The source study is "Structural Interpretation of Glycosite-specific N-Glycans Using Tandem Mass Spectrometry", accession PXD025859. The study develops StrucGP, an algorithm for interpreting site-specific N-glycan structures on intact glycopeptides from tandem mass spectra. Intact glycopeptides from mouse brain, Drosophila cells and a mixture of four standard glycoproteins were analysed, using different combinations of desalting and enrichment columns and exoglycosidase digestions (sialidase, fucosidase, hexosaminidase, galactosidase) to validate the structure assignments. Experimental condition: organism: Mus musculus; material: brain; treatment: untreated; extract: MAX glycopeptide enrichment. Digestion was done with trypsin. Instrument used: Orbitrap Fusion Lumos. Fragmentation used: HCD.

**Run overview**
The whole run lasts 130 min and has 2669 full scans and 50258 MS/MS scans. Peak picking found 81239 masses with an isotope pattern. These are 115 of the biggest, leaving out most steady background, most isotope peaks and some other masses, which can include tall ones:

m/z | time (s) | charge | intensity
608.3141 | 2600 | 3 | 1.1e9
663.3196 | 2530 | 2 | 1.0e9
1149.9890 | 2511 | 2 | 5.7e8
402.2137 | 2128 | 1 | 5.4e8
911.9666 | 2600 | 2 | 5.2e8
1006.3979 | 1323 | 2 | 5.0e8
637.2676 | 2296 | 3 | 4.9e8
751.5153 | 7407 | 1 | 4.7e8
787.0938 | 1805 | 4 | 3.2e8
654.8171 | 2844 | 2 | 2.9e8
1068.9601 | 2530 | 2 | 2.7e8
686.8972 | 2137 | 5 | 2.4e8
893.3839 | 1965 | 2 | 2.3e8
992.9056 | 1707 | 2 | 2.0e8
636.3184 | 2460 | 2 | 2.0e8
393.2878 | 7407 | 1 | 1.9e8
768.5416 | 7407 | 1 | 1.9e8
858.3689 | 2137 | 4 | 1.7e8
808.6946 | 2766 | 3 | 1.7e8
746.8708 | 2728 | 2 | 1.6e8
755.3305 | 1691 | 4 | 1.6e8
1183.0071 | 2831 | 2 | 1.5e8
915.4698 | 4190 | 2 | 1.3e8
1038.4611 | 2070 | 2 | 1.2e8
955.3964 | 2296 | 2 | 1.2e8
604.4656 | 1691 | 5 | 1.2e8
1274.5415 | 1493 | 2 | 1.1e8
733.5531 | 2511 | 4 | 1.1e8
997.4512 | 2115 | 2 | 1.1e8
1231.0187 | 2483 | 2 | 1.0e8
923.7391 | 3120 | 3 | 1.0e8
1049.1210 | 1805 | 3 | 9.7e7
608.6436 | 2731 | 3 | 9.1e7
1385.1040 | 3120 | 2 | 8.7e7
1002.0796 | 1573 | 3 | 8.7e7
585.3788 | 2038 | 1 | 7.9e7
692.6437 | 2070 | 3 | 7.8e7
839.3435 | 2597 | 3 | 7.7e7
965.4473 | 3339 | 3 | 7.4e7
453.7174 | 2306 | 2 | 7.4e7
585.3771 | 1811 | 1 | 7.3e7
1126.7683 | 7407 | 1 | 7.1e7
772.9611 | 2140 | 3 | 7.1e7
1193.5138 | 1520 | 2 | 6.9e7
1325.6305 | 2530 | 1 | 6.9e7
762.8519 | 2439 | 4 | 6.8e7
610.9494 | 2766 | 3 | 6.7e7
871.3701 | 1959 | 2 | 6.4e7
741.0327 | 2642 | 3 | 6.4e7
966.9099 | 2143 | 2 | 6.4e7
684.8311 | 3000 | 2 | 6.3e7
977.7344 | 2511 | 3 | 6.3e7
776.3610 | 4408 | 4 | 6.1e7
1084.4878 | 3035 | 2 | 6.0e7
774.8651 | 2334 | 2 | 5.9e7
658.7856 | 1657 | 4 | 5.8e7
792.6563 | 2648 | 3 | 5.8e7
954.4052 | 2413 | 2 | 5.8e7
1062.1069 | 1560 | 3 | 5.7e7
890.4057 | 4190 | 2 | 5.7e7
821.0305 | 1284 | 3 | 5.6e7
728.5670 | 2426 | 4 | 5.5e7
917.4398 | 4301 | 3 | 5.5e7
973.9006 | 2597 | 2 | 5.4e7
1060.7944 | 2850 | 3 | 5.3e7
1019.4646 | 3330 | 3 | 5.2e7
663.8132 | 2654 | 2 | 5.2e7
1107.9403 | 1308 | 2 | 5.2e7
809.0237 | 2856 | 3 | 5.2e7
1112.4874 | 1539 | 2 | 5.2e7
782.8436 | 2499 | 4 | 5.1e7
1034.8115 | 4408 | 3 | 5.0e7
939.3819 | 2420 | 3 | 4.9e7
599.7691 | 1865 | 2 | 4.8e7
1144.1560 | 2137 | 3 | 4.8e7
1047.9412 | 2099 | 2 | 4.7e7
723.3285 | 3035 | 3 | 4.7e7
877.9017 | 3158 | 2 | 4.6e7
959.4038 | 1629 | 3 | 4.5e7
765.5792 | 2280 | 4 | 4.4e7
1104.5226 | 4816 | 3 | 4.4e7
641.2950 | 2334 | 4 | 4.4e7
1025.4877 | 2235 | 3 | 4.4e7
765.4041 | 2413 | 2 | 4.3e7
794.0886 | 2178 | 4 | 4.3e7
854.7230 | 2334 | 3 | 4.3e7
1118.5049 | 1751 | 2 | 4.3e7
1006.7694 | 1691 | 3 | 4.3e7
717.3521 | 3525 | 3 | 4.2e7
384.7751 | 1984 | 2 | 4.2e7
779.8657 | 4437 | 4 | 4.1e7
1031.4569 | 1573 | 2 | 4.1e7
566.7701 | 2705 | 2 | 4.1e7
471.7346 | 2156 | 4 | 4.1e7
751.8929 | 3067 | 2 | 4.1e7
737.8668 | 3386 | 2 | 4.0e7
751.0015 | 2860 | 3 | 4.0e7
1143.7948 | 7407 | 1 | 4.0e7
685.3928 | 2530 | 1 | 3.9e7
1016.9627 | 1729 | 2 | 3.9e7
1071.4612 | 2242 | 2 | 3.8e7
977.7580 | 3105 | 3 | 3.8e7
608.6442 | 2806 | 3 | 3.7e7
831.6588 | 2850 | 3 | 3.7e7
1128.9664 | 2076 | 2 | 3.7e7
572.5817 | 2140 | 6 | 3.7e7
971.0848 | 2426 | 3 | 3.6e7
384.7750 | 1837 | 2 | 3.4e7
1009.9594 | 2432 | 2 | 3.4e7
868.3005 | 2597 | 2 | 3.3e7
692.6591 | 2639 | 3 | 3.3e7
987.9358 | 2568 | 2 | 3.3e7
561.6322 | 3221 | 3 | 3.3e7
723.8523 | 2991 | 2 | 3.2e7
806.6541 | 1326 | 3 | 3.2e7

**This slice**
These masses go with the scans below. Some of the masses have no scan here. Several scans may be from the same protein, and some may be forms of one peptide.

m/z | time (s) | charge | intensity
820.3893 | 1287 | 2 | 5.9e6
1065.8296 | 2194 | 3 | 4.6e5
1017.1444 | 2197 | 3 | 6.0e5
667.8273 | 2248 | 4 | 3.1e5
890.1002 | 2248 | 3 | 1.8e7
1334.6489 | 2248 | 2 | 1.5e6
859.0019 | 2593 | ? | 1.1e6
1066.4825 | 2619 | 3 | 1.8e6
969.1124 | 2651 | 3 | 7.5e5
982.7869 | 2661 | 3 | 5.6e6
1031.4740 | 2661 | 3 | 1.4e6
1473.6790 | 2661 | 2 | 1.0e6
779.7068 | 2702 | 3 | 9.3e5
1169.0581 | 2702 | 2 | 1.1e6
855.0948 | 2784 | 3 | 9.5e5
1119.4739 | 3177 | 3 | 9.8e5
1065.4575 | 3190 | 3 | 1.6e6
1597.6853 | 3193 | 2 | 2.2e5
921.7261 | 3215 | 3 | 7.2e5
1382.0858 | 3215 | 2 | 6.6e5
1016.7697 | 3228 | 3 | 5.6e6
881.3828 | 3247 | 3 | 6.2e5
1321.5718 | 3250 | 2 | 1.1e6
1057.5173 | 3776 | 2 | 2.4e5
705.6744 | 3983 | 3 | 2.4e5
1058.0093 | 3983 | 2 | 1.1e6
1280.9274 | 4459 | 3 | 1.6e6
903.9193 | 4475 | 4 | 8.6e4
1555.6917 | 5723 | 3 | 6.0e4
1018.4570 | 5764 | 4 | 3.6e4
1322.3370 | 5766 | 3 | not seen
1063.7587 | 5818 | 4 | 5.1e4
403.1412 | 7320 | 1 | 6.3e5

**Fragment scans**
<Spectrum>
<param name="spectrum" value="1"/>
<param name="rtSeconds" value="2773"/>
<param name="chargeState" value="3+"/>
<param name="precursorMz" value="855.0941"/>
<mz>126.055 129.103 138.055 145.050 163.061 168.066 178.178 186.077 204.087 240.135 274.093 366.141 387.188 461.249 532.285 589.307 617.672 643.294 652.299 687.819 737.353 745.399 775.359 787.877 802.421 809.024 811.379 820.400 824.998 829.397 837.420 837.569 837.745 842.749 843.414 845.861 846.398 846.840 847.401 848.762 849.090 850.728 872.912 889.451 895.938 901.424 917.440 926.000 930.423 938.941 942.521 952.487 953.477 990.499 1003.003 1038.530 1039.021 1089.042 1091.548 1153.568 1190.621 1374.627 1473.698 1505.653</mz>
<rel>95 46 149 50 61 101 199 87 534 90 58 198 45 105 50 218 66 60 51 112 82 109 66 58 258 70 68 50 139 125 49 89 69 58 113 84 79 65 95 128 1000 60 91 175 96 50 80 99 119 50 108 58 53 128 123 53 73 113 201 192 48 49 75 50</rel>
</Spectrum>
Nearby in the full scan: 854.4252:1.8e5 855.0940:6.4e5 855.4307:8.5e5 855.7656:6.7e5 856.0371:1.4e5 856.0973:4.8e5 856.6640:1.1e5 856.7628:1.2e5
Marked peaks: 942.521 [y8+] | 895.938 [y16++] | 952.487 [y17++ +L] | 1003.003 [y18++ +T] | 1038.530 [y19++ +A] | 1089.042 [y20++ +T] | 1153.568 [y21++ +E] | 387.188 [b3+ +EKE] | 811.379 [b15++] | 240.135 [b2-H2O+] | 643.294 [b6-NH3+] | 849.090 [precursor-H2O+++]
ID: EKETATLNC(cam)QSSGSKPAAQLTWR
Match probability: 0.90
Source protein: Cell adhesion molecule 3 (Cadm3, Q99N28)

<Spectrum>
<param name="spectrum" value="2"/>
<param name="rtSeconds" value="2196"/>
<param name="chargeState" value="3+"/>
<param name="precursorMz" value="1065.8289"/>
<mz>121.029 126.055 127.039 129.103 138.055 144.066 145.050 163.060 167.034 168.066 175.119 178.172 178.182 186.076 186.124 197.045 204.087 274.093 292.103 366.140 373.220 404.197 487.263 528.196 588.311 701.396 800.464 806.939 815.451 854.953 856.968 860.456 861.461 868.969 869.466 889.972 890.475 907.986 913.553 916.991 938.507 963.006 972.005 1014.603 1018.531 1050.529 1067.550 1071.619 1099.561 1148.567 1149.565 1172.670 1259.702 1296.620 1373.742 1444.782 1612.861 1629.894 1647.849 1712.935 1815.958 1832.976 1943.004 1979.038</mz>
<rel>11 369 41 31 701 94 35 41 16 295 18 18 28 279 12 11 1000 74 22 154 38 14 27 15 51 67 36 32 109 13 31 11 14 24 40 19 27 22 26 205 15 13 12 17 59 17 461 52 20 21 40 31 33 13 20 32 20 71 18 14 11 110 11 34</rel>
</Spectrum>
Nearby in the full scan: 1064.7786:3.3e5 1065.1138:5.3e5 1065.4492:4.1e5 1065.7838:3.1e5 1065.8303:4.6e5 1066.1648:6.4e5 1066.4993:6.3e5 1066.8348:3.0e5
Marked peaks: 175.119 [y1+ +R] | 373.220 [y3+ +PT] | 487.263 [y4+ +N] | 588.311 [y5+ +T] | 701.396 [y6+ +I] | 800.464 [y7+ +V] | 913.553 [y8+ +L] | 1014.603 [y9+ +T] | 1071.619 [y10+ +G] | 1172.670 [y11+ +T] | 1259.702 [y12+ +S] | 1373.742 [y13+ +N] | 1444.782 [y14+ +A] | 186.124 [b2+ +GK] | 138.055 [oxonium HexNAc fragment] | 144.066 [oxonium HexNAc fragment] | 168.066 [oxonium HexNAc-2H2O] | 186.076 [oxonium HexNAc-H2O] | 204.087 [oxonium HexNAc] | 366.140 [oxonium HexHexNAc] | 528.196 [oxonium Hex2HexNAc] | 815.451 [Y0++] | 916.991 [Y1++] | 1018.531 [Y2++] | 1099.561 [Y3++] | 1629.894 [Y0+] | 1832.976 [Y1+] | 1979.038 [Y1+Fuc+]
ID: GKANSTGTLVITNPTR, glycosylated (about 1566 Da of glycan, composition uncertain)
Match probability: 0.90
Source protein: Contactin-1 (Cntn1, P12960)

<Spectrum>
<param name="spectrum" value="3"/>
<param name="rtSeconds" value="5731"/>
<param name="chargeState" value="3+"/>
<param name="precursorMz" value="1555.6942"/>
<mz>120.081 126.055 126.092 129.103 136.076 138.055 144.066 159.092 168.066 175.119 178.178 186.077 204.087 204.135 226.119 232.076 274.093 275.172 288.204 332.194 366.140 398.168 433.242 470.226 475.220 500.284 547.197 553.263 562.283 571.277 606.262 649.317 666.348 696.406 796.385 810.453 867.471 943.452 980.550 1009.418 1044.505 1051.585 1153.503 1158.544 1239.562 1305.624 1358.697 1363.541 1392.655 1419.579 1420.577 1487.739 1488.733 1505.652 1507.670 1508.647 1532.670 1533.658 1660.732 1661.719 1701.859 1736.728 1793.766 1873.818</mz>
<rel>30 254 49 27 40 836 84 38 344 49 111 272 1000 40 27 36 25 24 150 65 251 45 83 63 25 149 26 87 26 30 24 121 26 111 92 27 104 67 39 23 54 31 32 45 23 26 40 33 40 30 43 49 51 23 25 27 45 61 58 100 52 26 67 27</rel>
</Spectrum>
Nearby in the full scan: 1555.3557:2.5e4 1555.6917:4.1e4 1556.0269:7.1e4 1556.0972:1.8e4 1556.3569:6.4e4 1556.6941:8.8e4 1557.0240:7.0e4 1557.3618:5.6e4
Marked peaks: -
ID: unidentified

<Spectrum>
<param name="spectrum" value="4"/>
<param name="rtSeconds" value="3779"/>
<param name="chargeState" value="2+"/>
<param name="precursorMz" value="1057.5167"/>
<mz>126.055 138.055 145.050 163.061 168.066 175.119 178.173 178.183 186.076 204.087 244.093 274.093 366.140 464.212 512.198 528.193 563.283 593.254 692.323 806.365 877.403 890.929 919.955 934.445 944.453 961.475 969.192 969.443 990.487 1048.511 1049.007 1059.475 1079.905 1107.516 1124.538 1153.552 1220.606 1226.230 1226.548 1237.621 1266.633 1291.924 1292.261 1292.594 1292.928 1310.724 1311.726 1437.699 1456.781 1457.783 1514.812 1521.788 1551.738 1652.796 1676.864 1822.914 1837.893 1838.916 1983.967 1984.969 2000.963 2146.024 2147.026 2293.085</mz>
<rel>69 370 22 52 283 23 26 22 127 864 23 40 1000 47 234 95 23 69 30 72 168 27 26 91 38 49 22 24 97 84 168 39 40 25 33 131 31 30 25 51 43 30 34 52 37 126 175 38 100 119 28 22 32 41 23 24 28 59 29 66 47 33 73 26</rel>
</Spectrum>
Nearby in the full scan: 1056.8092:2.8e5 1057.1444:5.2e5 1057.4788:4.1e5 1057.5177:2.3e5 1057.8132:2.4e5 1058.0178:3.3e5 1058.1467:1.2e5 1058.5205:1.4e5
Marked peaks: 175.119 [y1+ +R] | 464.212 [y4+ +SSD] | 593.254 [y5+ +E] | 692.323 [y6+ +V] | 806.365 [y7+ +N] | 877.403 [y8+ +A] | 990.487 [y9+ +I] | 1153.552 [y10+ +Y] | 1266.633 [y11+ +L] | 1437.699 [y13+ +GN] | 1551.738 [y14+ +N] | 1652.796 [y15+ +T] | 890.929 [y16++ +Q] | 934.445 [y17++ +S] | 563.283 [b5+] | 961.475 [b9+] | 1124.538 [b10+ +Y] | 1237.621 [b11+ +I] | 944.453 [b9-NH3+] | 1107.516 [b10-NH3+] | 1220.606 [b11-NH3+] | 1048.511 [precursor-H2O++] | 1049.007 [precursor-NH3++]
ID: FVSQTNGNLYIANVESSDR
Match probability: 0.99
Source protein: Contactin-1 (Cntn1, P12960)

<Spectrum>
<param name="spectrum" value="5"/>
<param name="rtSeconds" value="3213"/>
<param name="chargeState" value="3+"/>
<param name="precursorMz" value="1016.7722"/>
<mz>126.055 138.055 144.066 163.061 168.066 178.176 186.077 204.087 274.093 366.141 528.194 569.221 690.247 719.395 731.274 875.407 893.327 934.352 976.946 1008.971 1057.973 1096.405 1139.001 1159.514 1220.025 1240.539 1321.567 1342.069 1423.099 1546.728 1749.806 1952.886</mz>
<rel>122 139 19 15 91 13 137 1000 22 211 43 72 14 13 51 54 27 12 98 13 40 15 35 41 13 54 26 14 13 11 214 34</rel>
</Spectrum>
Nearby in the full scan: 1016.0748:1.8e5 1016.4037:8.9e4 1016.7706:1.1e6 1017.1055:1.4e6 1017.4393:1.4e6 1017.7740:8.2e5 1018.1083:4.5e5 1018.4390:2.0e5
Marked peaks: -
ID: unassigned

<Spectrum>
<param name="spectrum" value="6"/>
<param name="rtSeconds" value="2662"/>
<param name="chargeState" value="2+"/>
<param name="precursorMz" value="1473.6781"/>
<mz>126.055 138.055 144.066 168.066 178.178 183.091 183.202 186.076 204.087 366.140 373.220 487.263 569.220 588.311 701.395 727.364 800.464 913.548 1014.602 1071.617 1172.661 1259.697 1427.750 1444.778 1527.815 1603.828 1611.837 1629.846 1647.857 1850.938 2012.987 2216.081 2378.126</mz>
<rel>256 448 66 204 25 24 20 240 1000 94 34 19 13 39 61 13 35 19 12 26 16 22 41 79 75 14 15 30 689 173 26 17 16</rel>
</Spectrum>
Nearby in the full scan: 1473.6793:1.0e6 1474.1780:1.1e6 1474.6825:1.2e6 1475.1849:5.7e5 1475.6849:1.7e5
Marked peaks: 373.220 [y3+ +PTR] | 487.263 [y4+ +N] | 588.311 [y5+ +T] | 701.395 [y6+ +I] | 800.464 [y7+ +V] | 913.548 [y8+ +L] | 1014.602 [y9+ +T] | 1071.617 [y10+ +G] | 1172.661 [y11+ +T] | 1259.697 [y12+ +S] | 727.364 [b8-NH3+] | 138.055 [oxonium HexNAc fragment] | 144.066 [oxonium HexNAc fragment] | 168.066 [oxonium HexNAc-2H2O] | 186.076 [oxonium HexNAc-H2O] | 204.087 [oxonium HexNAc] | 366.140 [oxonium HexHexNAc] | 1444.778 [Y0+] | 1647.857 [Y1+] | 1850.938 [Y2+] | 2012.987 [Y3+]
ID: AN(HexNAc5Hex3)STGTLVITNPTR
Match probability: 0.90
Source protein: Contactin-1 (Cntn1, P12960)

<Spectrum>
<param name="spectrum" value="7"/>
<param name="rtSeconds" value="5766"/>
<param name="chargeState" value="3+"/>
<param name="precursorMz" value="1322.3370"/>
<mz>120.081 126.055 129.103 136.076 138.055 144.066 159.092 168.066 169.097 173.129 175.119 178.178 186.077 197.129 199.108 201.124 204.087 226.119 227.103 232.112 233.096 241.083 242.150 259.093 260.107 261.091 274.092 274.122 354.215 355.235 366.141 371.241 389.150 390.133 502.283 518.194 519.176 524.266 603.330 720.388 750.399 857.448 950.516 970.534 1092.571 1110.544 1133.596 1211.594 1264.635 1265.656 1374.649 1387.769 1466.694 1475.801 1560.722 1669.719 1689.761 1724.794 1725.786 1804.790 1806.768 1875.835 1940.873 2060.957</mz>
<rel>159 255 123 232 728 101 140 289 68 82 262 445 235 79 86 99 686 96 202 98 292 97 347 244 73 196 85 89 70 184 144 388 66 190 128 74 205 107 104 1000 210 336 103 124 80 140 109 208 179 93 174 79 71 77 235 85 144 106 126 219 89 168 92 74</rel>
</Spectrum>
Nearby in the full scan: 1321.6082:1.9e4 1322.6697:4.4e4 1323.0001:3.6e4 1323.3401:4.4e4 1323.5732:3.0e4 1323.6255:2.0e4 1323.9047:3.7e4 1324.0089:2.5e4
Marked peaks: 175.119 [y1+ +R] | 371.241 [y3+ +PV] | 502.283 [y4+ +M] | 603.330 [y5+ +T] | 750.399 [y6+ +F] | 950.516 [y8+ +SI] | 1110.544 [y9+ +C(cam)] | 1211.594 [y10+ +T] | 1374.649 [y11+ +Y] | 1560.722 [y13+ +GE] | 1689.761 [y14+ +E] | 1804.790 [y15+ +D] | 1875.835 [y16+ +A] | 242.150 [b2+ +IQ] | 355.235 [b3+ +L] | 1092.571 [b10+] | 354.215 [y3-NH3+] | 1387.769 [b13-H2O+] | 120.081 [immonium F] | 136.076 [immonium Y]
ID: IQLVSSTPHELSISISNVALADEGEYTC(cam)SIFTMPVR
Match probability: 0.90
Source protein: Cell adhesion molecule 3 (Cadm3, Q99N28)

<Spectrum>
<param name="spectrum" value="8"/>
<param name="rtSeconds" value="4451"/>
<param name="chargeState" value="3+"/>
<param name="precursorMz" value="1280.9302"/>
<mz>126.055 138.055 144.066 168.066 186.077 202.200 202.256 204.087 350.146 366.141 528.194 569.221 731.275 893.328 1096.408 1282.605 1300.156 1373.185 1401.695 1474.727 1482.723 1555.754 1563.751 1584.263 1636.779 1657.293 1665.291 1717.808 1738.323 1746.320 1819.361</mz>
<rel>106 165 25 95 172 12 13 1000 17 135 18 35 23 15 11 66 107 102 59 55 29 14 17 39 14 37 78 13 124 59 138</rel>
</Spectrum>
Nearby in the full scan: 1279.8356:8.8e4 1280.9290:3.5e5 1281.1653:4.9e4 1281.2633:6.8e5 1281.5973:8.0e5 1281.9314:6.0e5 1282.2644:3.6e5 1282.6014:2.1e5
Marked peaks: -
ID: unidentified

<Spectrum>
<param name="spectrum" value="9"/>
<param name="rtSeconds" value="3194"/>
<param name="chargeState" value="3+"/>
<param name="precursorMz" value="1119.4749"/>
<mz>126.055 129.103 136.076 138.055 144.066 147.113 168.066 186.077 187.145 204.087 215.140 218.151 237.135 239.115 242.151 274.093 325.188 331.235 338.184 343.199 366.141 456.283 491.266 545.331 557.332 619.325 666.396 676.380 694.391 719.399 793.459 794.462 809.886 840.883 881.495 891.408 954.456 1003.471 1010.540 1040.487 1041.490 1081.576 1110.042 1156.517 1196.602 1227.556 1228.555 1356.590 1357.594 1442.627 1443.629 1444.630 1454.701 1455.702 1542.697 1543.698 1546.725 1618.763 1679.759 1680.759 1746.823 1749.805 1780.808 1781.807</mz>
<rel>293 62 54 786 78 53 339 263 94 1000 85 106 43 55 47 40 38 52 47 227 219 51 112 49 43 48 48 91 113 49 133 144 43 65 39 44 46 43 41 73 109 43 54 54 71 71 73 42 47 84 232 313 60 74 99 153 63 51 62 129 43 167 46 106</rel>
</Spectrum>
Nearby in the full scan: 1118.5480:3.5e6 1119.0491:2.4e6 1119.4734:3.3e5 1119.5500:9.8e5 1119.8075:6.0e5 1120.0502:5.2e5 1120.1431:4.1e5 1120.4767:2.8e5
Marked peaks: 147.113 [y1+ +K] | 545.331 [y5+] | 719.399 [y7+ +SS] | 129.103 [y1-H2O+] | 138.055 [oxonium HexNAc fragment] | 144.066 [oxonium HexNAc fragment] | 168.066 [oxonium HexNAc-2H2O] | 186.077 [oxonium HexNAc-H2O] | 204.087 [oxonium HexNAc] | 366.141 [oxonium HexHexNAc] | 1546.725 [Y0+] | 1749.805 [Y1+] | 187.145 [int. IT-CO] | 215.140 [int. IT] | 136.076 [immonium Y]
ID: GN(HexNAc5Hex4Fuc1)YSC(cam)FVSSPSITK
Match probability: 0.90
Source protein: Contactin-1 (Cntn1, P12960)

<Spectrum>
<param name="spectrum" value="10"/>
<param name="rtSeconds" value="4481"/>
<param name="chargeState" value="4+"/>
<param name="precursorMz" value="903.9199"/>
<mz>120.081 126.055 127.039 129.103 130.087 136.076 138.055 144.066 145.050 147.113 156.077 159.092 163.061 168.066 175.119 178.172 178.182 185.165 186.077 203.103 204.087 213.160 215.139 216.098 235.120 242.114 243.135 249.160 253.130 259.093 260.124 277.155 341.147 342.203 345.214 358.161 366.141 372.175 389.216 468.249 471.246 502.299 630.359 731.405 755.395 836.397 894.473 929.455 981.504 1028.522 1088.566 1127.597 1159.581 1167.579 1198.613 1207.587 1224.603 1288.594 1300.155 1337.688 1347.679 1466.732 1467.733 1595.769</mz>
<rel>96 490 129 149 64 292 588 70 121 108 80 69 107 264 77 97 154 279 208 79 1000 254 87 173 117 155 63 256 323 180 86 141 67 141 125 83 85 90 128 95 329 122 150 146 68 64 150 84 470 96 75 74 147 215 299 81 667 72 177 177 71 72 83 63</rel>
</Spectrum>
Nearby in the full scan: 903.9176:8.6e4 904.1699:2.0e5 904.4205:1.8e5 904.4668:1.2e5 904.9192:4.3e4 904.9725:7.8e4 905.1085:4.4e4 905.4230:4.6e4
Marked peaks: -
ID: no confident match

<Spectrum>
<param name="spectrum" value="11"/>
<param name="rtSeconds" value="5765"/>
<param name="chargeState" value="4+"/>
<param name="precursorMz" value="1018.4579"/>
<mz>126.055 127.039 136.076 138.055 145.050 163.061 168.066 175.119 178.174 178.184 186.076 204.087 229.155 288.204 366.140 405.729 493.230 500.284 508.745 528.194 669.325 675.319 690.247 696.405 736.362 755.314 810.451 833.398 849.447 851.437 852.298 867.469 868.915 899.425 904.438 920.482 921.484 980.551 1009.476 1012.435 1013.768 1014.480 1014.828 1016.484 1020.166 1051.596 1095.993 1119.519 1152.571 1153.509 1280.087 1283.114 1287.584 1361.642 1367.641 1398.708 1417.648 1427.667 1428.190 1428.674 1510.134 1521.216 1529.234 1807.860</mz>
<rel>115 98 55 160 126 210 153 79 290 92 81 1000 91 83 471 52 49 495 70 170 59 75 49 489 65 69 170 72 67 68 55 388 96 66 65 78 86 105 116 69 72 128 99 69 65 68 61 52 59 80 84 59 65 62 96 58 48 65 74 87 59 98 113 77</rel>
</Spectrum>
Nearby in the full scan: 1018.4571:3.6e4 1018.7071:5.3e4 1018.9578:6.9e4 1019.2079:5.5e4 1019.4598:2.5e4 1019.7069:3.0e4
Marked peaks: -
ID: no reliable match

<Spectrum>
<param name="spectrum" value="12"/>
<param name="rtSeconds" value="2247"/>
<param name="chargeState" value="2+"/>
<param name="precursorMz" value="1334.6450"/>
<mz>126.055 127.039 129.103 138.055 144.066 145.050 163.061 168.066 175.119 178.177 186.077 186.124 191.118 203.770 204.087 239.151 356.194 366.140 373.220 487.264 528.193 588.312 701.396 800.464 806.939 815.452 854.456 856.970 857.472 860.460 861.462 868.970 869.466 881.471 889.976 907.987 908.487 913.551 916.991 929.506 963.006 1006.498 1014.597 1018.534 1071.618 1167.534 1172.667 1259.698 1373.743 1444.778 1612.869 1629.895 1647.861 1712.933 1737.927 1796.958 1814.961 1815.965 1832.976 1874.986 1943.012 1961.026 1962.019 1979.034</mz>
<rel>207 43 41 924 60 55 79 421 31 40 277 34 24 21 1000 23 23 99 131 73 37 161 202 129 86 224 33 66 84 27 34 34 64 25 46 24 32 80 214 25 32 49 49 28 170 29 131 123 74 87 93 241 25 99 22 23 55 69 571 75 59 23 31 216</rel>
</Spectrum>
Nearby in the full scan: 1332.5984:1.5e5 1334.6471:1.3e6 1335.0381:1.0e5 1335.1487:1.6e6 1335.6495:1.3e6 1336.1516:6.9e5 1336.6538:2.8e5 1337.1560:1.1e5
Marked peaks: 175.119 [y1+ +R] | 373.220 [y3+ +PT] | 487.264 [y4+ +N] | 588.312 [y5+ +T] | 701.396 [y6+ +I] | 800.464 [y7+ +V] | 913.551 [y8+ +L] | 1014.597 [y9+ +T] | 1071.618 [y10+ +G] | 1172.667 [y11+ +T] | 1259.698 [y12+ +S] | 1373.743 [y13+ +N] | 1444.778 [y14+ +A] | 186.124 [b2+ +GK] | 929.506 [b10+] | 356.194 [y3-NH3+] | 239.151 [b3-H2O+] | 138.055 [oxonium HexNAc fragment] | 144.066 [oxonium HexNAc fragment] | 168.066 [oxonium HexNAc-2H2O] | 186.077 [oxonium HexNAc-H2O] | 204.087 [oxonium HexNAc] | 366.140 [oxonium HexHexNAc] | 528.193 [oxonium Hex2HexNAc] | 815.452 [Y0++] | 916.991 [Y1++] | 1018.534 [Y2++] | 1629.895 [Y0+] | 1832.976 [Y1+] | 1979.034 [Y1+Fuc+]
ID: GKAN(HexNAc2Hex3Fuc1)STGTLVITNPTR
Match probability: 0.90
Source protein: Contactin-1 (Cntn1, P12960)

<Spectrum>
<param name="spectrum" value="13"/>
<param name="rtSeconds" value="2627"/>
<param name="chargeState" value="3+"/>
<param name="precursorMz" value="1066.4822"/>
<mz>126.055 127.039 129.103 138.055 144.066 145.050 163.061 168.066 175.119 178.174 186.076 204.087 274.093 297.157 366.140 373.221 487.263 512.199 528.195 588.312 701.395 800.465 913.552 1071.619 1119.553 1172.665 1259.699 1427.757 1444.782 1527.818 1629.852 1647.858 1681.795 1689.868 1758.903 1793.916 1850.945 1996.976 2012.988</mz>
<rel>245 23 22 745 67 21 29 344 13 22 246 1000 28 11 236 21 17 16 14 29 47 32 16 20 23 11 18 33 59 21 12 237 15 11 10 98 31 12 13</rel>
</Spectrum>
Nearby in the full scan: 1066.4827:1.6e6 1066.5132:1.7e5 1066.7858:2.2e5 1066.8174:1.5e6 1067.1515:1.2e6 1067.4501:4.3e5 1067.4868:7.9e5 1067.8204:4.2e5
Marked peaks: 175.119 [y1+ +R] | 373.221 [y3+ +PT] | 487.263 [y4+ +N] | 588.312 [y5+ +T] | 701.395 [y6+ +I] | 800.465 [y7+ +V] | 913.552 [y8+ +L] | 1071.619 [y10+ +GT] | 1172.665 [y11+ +T] | 1259.699 [y12+ +S] | 138.055 [oxonium HexNAc fragment] | 144.066 [oxonium HexNAc fragment] | 168.066 [oxonium HexNAc-2H2O] | 186.076 [oxonium HexNAc-H2O] | 204.087 [oxonium HexNAc] | 366.140 [oxonium HexHexNAc] | 512.199 [oxonium HexHexNAcFuc] | 528.195 [oxonium Hex2HexNAc] | 1444.782 [Y0+] | 1647.858 [Y1+] | 1793.916 [Y1+Fuc+] | 1850.945 [Y2+] | 2012.988 [Y3+]
ID: ANSTGTLVITNPTR plus an N-glycan near 1753 Da; its composition is open
Match probability: 0.90
Source protein: Contactin-1 (Cntn1, P12960)

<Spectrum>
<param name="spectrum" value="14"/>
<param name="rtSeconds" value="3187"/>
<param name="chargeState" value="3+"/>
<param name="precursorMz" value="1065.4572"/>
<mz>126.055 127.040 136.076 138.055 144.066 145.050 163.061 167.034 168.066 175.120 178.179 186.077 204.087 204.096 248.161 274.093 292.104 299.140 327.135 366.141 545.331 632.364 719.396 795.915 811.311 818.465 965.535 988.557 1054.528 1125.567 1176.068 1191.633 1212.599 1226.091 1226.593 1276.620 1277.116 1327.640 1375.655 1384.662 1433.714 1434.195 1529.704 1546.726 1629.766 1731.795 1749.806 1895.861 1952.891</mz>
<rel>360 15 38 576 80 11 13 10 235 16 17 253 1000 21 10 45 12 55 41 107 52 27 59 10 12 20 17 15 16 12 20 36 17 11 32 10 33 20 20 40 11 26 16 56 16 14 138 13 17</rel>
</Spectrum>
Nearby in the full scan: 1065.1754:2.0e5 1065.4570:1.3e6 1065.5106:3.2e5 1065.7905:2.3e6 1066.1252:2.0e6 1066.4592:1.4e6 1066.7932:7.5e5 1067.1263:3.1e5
Marked peaks: 248.161 [y2+ +TK] | 545.331 [y5+ +PSI] | 632.364 [y6+ +S] | 719.396 [y7+ +S] | 818.465 [y8+ +V] | 965.535 [y9+ +F] | 1125.567 [y10+ +C(cam)] | 1212.599 [y11+ +S] | 1375.655 [y12+ +Y] | 811.311 [b7-NH3+] | 138.055 [oxonium HexNAc fragment] | 144.066 [oxonium HexNAc fragment] | 168.066 [oxonium HexNAc-2H2O] | 186.077 [oxonium HexNAc-H2O] | 204.087 [oxonium HexNAc] | 366.141 [oxonium HexHexNAc] | 1546.726 [Y0+] | 1749.806 [Y1+] | 1895.861 [Y1+Fuc+] | 1952.891 [Y2+] | 136.076 [immonium Y]
ID: GNYSC(cam)FVSSPSITK plus an N-glycan near 1648 Da; its composition is open
Match probability: 0.90
Source protein: Contactin-1 (Cntn1, P12960)

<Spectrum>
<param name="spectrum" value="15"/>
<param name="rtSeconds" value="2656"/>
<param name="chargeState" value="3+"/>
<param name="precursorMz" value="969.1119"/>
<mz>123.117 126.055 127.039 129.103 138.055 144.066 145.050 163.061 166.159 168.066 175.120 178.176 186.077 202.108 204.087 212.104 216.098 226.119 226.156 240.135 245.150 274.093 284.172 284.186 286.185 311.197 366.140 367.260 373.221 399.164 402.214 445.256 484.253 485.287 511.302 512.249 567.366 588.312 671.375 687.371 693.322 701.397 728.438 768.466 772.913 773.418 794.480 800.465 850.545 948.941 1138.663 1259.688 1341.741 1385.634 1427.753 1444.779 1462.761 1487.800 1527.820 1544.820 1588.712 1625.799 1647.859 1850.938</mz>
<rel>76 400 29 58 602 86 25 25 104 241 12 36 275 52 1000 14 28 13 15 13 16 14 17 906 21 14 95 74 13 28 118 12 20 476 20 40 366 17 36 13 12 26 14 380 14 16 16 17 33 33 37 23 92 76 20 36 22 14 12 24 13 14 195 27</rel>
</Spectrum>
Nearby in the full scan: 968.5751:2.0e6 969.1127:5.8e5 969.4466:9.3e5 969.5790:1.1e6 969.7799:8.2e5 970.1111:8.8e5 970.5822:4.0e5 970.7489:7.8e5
Marked peaks: 175.120 [y1+ +R] | 373.221 [y3+ +PT] | 588.312 [y5+ +TN] | 701.397 [y6+ +I] | 800.465 [y7+ +V] | 687.371 [y13++] | 138.055 [oxonium HexNAc fragment] | 144.066 [oxonium HexNAc fragment] | 168.066 [oxonium HexNAc-2H2O] | 186.077 [oxonium HexNAc-H2O] | 204.087 [oxonium HexNAc] | 366.140 [oxonium HexHexNAc] | 1444.779 [Y0+] | 1647.859 [Y1+] | 1850.938 [Y2+] | 212.104 [int. NP] | 216.098 [int. TN]
ID: AN(HexNAc4Hex4)STGTLVITNPTR
Match probability: 0.90
Source protein: Contactin-1 (Cntn1, P12960)

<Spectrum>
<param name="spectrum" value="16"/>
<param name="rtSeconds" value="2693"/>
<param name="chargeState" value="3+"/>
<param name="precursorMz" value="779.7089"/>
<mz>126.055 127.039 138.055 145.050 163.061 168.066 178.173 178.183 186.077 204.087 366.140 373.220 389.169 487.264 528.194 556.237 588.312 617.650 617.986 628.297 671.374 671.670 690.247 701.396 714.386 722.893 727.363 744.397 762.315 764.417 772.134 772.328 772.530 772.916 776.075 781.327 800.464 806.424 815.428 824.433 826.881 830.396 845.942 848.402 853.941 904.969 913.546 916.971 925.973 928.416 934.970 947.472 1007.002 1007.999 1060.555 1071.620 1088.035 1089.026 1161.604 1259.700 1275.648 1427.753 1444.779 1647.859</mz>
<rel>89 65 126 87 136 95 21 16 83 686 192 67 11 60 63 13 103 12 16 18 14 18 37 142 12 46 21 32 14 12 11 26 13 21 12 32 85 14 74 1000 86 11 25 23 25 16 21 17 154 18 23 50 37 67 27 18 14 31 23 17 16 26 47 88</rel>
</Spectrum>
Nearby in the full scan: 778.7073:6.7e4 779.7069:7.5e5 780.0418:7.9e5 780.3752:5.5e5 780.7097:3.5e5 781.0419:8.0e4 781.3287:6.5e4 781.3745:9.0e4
Marked peaks: 373.220 [y3+ +PTR] | 487.264 [y4+ +N] | 588.312 [y5+ +T] | 701.396 [y6+ +I] | 800.464 [y7+ +V] | 913.546 [y8+ +L] | 1071.620 [y10+ +GT] | 1259.700 [y12+ +ST] | 744.397 [b8+] | 628.297 [b7-NH3+] | 727.363 [b8-NH3+] | 138.055 [oxonium HexNAc fragment] | 168.066 [oxonium HexNAc-2H2O] | 186.077 [oxonium HexNAc-H2O] | 204.087 [oxonium HexNAc] | 366.140 [oxonium HexHexNAc] | 528.194 [oxonium Hex2HexNAc] | 617.650 [Y2+++] | 671.670 [Y3+++] | 722.893 [Y0++] | 824.433 [Y1++] | 925.973 [Y2++] | 1007.002 [Y3++] | 1088.035 [Y4++] | 1444.779 [Y0+] | 1647.859 [Y1+] | 617.986 [Y2+++ isotope]
ID: ANSTGTLVITNPTR carrying about 892 Da of N-glycan of unsettled composition
Match probability: 0.90
Source protein: Contactin-1 (Cntn1, P12960)

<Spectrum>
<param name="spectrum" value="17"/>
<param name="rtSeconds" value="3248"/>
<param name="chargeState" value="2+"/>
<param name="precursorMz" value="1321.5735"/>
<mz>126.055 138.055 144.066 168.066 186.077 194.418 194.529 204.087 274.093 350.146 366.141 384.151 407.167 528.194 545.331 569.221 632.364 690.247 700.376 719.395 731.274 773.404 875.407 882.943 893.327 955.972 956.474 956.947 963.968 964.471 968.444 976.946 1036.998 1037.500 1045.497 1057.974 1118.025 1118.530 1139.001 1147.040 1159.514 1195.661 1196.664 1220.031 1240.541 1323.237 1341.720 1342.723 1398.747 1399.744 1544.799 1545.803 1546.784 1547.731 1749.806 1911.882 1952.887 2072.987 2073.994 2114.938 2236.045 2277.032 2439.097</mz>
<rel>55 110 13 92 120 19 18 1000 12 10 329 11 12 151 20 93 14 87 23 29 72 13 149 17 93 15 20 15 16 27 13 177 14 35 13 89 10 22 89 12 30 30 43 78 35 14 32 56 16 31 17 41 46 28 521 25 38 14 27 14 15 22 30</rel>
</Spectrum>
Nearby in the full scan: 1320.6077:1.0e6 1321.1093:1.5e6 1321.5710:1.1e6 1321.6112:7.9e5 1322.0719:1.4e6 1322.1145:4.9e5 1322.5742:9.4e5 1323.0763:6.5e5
Marked peaks: 545.331 [y5+] | 632.364 [y6+ +S] | 719.395 [y7+ +S] | 138.055 [oxonium HexNAc fragment] | 144.066 [oxonium HexNAc fragment] | 168.066 [oxonium HexNAc-2H2O] | 186.077 [oxonium HexNAc-H2O] | 204.087 [oxonium HexNAc] | 366.141 [oxonium HexHexNAc] | 528.194 [oxonium Hex2HexNAc] | 875.407 [Y1++] | 976.946 [Y2++] | 1057.974 [Y3++] | 1139.001 [Y4++] | 1220.031 [Y5++] | 1749.806 [Y1+] | 1952.887 [Y2+] | 2114.938 [Y3+]
ID: GNYSC(cam)FVSSPSITK plus an N-glycan near 1095 Da; its composition is open
Match probability: 0.90
Source protein: Contactin-1 (Cntn1, P12960)

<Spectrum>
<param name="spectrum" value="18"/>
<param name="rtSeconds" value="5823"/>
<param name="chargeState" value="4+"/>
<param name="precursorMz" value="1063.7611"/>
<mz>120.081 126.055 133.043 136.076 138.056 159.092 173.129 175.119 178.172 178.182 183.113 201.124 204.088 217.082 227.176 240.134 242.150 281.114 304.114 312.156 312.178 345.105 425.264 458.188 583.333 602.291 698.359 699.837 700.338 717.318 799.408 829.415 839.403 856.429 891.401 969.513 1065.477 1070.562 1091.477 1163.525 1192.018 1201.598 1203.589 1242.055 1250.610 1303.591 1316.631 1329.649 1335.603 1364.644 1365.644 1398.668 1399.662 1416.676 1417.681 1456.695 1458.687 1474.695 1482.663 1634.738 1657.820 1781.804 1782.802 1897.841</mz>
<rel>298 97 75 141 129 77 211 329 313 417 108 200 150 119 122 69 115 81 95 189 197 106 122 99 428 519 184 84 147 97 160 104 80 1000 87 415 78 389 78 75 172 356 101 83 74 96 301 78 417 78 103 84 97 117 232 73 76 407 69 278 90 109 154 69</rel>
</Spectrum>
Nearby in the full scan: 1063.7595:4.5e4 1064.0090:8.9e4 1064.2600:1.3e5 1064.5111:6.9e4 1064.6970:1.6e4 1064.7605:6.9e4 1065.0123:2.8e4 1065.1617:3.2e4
Marked peaks: 175.119 [y1+ +R] | 312.178 [y2+ +H] | 425.264 [y3+ +L] | 583.333 [y5+ +SA] | 698.359 [y6+ +D] | 799.408 [y7+ +T] | 856.429 [y8+ +G] | 969.513 [y9+ +I] | 1070.562 [y10+ +T] | 1201.598 [y11+ +M] | 1316.631 [y12+ +D] | 1417.681 [y13+ +T] | 1474.695 [y14+ +G] | 1634.738 [y15+ +C(cam)] | 1781.804 [y16+ +F] | 891.401 [y16++] | 1192.018 [y22++] | 201.124 [b2+ +IS] | 1065.477 [b10+] | 1416.676 [b13+ +HLT] | 1657.820 [b16+ +IAG] | 829.415 [b16++] | 839.403 [y8-NH3+] | 1456.695 [y14-H2O+] | 183.113 [b2-H2O+] | 312.156 [b3-H2O+] | 1398.668 [b13-H2O+] | 1399.662 [b13-NH3+] | 699.837 [b13-H2O++] | 173.129 [a2+] | 217.082 [int. SE] | 242.150 [int. IAG] | 304.114 [int. SES] | 345.105 [int. DND] | 458.188 [int. IDND] | 120.081 [immonium F] | 133.043 [immonium C(cam)] | 136.076 [immonium Y] | 1782.802 [y16+ isotope]
ID: ISESTAQNYAHLTIAGLVGSIDNDFC(cam)GTDMTIGTDSALHR
Match probability: 0.99
Source protein: ATP-dependent 6-phosphofructokinase, liver type (Pfkl, P12382)

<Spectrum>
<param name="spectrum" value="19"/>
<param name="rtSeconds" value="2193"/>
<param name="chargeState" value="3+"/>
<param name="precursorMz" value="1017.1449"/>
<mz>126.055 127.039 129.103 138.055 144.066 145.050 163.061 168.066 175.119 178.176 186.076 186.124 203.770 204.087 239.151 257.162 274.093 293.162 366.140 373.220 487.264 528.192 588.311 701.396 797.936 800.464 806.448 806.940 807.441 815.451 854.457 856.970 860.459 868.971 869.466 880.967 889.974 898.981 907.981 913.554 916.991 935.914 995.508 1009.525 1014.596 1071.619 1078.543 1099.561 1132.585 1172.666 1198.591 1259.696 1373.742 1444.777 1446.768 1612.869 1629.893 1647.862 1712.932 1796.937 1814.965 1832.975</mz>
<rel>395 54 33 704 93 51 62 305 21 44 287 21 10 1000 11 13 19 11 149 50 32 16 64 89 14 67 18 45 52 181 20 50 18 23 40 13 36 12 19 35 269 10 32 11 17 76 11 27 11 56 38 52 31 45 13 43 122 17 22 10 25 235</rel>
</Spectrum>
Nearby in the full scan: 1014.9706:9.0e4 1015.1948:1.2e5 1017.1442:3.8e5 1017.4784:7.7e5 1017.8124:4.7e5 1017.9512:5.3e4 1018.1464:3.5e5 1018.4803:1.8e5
Marked peaks: 175.119 [y1+ +R] | 373.220 [y3+ +PT] | 487.264 [y4+ +N] | 588.311 [y5+ +T] | 701.396 [y6+ +I] | 800.464 [y7+ +V] | 913.554 [y8+ +L] | 1014.596 [y9+ +T] | 1071.619 [y10+ +G] | 1172.666 [y11+ +T] | 1259.696 [y12+ +S] | 1373.742 [y13+ +N] | 1444.777 [y14+ +A] | 186.124 [b2+ +GK] | 257.162 [b3+ +A] | 239.151 [b3-H2O+] | 138.055 [oxonium HexNAc fragment] | 144.066 [oxonium HexNAc fragment] | 168.066 [oxonium HexNAc-2H2O] | 186.076 [oxonium HexNAc-H2O] | 204.087 [oxonium HexNAc] | 366.140 [oxonium HexHexNAc] | 528.192 [oxonium Hex2HexNAc] | 815.451 [Y0++] | 916.991 [Y1++] | 1099.561 [Y3++] | 1629.893 [Y0+] | 1832.975 [Y1+]
ID: GKANSTGTLVITNPTR, glycosylated (about 1420 Da of glycan, composition uncertain)
Match probability: 0.90
Source protein: Contactin-1 (Cntn1, P12960)

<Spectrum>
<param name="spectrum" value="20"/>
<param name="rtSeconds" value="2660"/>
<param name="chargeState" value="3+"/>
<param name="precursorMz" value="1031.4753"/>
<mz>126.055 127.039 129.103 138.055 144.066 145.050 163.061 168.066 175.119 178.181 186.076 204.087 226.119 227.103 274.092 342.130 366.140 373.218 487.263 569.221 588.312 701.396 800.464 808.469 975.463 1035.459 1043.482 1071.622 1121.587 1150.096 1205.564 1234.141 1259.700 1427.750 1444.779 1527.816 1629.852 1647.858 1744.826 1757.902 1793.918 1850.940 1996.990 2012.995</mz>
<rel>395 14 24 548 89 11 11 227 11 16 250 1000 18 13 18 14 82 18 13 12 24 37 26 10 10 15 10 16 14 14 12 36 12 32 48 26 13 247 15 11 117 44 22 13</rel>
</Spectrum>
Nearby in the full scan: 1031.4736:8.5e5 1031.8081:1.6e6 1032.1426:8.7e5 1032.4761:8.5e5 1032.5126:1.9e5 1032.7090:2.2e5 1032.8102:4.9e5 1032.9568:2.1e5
Marked peaks: 175.119 [y1+ +R] | 373.218 [y3+ +PT] | 487.263 [y4+ +N] | 588.312 [y5+ +T] | 701.396 [y6+ +I] | 800.464 [y7+ +V] | 1071.622 [y10+ +GTL] | 1259.700 [y12+ +ST] | 138.055 [oxonium HexNAc fragment] | 144.066 [oxonium HexNAc fragment] | 168.066 [oxonium HexNAc-2H2O] | 186.076 [oxonium HexNAc-H2O] | 204.087 [oxonium HexNAc] | 366.140 [oxonium HexHexNAc] | 1444.779 [Y0+] | 1647.858 [Y1+] | 1793.918 [Y1+Fuc+] | 1850.940 [Y2+] | 1996.990 [Y2+Fuc+] | 2012.995 [Y3+]
ID: ANSTGTLVITNPTR with an N-glycan of about 1648 Da, composition not settled
Match probability: 0.90
Source protein: Contactin-1 (Cntn1, P12960)

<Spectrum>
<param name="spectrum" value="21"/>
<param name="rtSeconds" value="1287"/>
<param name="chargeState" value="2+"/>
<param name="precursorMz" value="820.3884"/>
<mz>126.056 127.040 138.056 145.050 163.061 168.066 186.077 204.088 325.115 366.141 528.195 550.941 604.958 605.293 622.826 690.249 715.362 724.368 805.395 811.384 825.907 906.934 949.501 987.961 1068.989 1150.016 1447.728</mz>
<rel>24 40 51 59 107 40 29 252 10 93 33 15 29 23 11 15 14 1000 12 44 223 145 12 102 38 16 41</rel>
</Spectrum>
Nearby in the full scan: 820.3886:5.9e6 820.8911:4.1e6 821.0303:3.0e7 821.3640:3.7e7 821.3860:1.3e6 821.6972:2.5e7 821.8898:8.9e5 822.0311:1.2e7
Marked peaks: 811.384 [precursor-H2O++]
ID: EKETATLNC(cam)QSSGSK
Match probability: 0.35
Source protein: Cell adhesion molecule 3 (Cadm3, Q99N28), if the peptide is right

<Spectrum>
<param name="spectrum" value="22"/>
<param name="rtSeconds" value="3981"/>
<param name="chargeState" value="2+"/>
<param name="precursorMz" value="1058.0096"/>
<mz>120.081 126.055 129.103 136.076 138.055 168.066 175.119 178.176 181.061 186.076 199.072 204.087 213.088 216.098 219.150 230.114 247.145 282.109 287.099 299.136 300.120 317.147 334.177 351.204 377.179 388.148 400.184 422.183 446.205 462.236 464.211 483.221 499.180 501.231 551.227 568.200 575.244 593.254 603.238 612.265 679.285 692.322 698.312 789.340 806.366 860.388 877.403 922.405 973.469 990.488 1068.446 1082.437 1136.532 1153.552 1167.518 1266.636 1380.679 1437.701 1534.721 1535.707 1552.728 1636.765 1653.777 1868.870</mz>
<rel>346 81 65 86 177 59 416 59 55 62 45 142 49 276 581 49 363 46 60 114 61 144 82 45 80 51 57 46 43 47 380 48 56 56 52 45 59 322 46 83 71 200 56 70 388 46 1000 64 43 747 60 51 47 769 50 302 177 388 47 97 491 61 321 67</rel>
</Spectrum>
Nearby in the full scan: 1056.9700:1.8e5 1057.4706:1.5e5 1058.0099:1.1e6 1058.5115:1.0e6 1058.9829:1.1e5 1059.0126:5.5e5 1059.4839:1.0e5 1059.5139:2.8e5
Against scan 4, the neutral mass is about 0.99 Da heavier. Shared peaks include scan 4's y5+, y6+, y7+, y8+, y9+, y10+, y11+ and y13+. Shifted by that mass: scan 4's y14+ to 1552.728, y15+ to 1653.777.
Marked peaks: 175.119 [y1+ +R] | 377.179 [y3+ +SD] | 464.211 [y4+ +S] | 593.254 [y5+ +E] | 692.322 [y6+ +V] | 806.366 [y7+ +N] | 877.403 [y8+ +A] | 990.488 [y9+ +I] | 1153.552 [y10+ +Y] | 1266.636 [y11+ +L] | 1380.679 [y12+ +N] | 1437.701 [y13+ +G] | 1552.728 [y14+ +N(deam)] | 1653.777 [y15+ +T] | 1868.870 [y17+ +SQ] | 247.145 [b2+ +FV] | 334.177 [b3+ +S] | 462.236 [b4+ +Q] | 446.205 [y4-H2O+] | 575.244 [y5-H2O+] | 789.340 [y7-NH3+] | 973.469 [y9-NH3+] | 1136.532 [y10-NH3+] | 1534.721 [y14-H2O+] | 1535.707 [y14-NH3+] | 219.150 [a2+] | 216.098 [int. SQ] | 230.114 [int. QT] | 287.099 [int. N(deam)GN] | 299.136 [int. SQT-H2O] | 317.147 [int. SQT] | 388.148 [int. TN(deam)GN] | 400.184 [int. N(deam)GNL] | 120.081 [immonium F] | 136.076 [immonium Y]
ID: FVSQTN(deam)GNLYIANVESSDR
Match probability: 0.99
Source protein: Contactin-1 (Cntn1, P12960)

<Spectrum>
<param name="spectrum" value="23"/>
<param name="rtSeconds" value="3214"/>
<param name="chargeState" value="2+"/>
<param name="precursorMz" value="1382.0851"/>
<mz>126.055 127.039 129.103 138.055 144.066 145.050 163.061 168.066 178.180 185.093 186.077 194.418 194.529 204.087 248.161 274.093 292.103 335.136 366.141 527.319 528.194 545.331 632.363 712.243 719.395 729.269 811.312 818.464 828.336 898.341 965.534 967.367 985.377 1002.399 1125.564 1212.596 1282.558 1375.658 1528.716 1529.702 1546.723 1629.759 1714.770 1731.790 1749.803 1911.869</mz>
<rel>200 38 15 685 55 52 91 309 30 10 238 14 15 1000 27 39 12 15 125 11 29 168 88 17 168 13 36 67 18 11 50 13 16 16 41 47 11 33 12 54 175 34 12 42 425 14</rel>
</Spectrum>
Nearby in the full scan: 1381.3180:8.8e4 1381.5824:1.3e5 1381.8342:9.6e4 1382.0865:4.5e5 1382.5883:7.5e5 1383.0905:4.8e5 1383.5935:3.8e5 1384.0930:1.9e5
Marked peaks: 248.161 [y2+ +TK] | 545.331 [y5+ +PSI] | 632.363 [y6+ +S] | 719.395 [y7+ +S] | 818.464 [y8+ +V] | 965.534 [y9+ +F] | 1125.564 [y10+ +C(cam)] | 1212.596 [y11+ +S] | 1375.658 [y12+ +Y] | 335.136 [b3+ +GNY] | 729.269 [b6+ +SC(cam)F] | 828.336 [b7+ +V] | 1002.399 [b9+ +SS] | 129.103 [y1-H2O+] | 527.319 [y5-H2O+] | 712.243 [b6-NH3+] | 811.312 [b7-NH3+] | 898.341 [b8-NH3+] | 985.377 [b9-NH3+] | 138.055 [oxonium HexNAc fragment] | 144.066 [oxonium HexNAc fragment] | 168.066 [oxonium HexNAc-2H2O] | 186.077 [oxonium HexNAc-H2O] | 204.087 [oxonium HexNAc] | 366.141 [oxonium HexHexNAc] | 528.194 [oxonium Hex2HexNAc] | 1546.723 [Y0+] | 1749.803 [Y1+] | 185.093 [int. SP]
ID: GNYSC(cam)FVSSPSITK, glycosylated (about 1216 Da of glycan, composition uncertain)
Match probability: 0.90
Source protein: Contactin-1 (Cntn1, P12960)

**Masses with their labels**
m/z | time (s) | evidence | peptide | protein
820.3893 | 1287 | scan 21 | EKETATLNC(cam)QSSGSK (only a guess) | Cadm3, if the peptide is right
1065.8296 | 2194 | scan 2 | GKANSTGTLVITNPTR, glycosylated (about 1566 Da of glycan, composition uncertain) | Cntn1
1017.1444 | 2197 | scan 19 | GKANSTGTLVITNPTR with an N-glycan of about 1420 Da, composition not settled | Cntn1
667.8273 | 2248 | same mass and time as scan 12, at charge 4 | GKAN(HexNAc2Hex3Fuc1)STGTLVITNPTR | Cntn1
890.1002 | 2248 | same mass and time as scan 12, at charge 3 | GKAN(HexNAc2Hex3Fuc1)STGTLVITNPTR | Cntn1
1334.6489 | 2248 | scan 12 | GKAN(HexNAc2Hex3Fuc1)STGTLVITNPTR | Cntn1
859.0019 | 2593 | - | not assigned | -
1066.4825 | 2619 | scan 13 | ANSTGTLVITNPTR plus an N-glycan near 1753 Da; its composition is open | Cntn1
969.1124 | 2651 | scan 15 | AN(HexNAc4Hex4)STGTLVITNPTR | Cntn1
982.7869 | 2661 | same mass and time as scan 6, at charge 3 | AN(HexNAc5Hex3)STGTLVITNPTR | Cntn1
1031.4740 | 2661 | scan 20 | ANSTGTLVITNPTR with an N-glycan of about 1648 Da, composition not settled | Cntn1
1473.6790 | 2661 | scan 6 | AN(HexNAc5Hex3)STGTLVITNPTR | Cntn1
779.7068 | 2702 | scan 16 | ANSTGTLVITNPTR, glycosylated (about 892 Da of glycan, composition uncertain) | Cntn1
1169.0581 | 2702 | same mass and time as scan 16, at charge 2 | ANSTGTLVITNPTR carrying about 892 Da of N-glycan of unsettled composition | Cntn1
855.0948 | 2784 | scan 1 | EKETATLNC(cam)QSSGSKPAAQLTWR | Cadm3
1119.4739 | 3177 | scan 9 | GN(HexNAc5Hex4Fuc1)YSC(cam)FVSSPSITK | Cntn1
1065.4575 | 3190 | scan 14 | GNYSC(cam)FVSSPSITK plus an N-glycan near 1648 Da; its composition is open | Cntn1
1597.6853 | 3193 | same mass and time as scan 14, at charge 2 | GNYSC(cam)FVSSPSITK plus an N-glycan near 1648 Da; its composition is open | Cntn1
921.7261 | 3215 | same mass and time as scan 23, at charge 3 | GNYSC(cam)FVSSPSITK carrying about 1216 Da of N-glycan of unsettled composition | Cntn1
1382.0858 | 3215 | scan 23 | GNYSC(cam)FVSSPSITK, glycosylated (about 1216 Da of glycan, composition uncertain) | Cntn1
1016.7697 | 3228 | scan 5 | not assigned | -
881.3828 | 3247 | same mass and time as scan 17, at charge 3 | GNYSC(cam)FVSSPSITK, glycosylated (about 1095 Da of glycan, composition uncertain) | Cntn1
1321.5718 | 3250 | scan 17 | GNYSC(cam)FVSSPSITK plus an N-glycan near 1095 Da; its composition is open | Cntn1
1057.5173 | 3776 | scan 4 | FVSQTNGNLYIANVESSDR | Cntn1
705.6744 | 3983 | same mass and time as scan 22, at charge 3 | FVSQTN(deam)GNLYIANVESSDR | Cntn1
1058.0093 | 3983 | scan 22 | FVSQTN(deam)GNLYIANVESSDR | Cntn1
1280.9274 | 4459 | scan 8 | not assigned | -
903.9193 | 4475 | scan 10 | not assigned | -
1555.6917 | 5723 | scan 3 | not assigned | -
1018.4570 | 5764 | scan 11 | not assigned | -
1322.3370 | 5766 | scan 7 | IQLVSSTPHELSISISNVALADEGEYTC(cam)SIFTMPVR | Cadm3
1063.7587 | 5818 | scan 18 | ISESTAQNYAHLTIAGLVGSIDNDFC(cam)GTDMTIGTDSALHR | Pfkl
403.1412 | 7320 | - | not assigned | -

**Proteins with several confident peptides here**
- Scans 1 and 7: 2 peptides of Cell adhesion molecule 3 (Cadm3, Q99N28). These scans cover residues 81-116 and 142-164 of its 396 residues. Scan 21 may belong here too.
- Scans 2, 4, 6, 9, 12, 13, 14, 15, 16, 17, 19, 20, 22 and 23: 4 peptides of Contactin-1 (Cntn1, P12960). These scans cover residues 188-220 and 491-506 of its 1020 residues.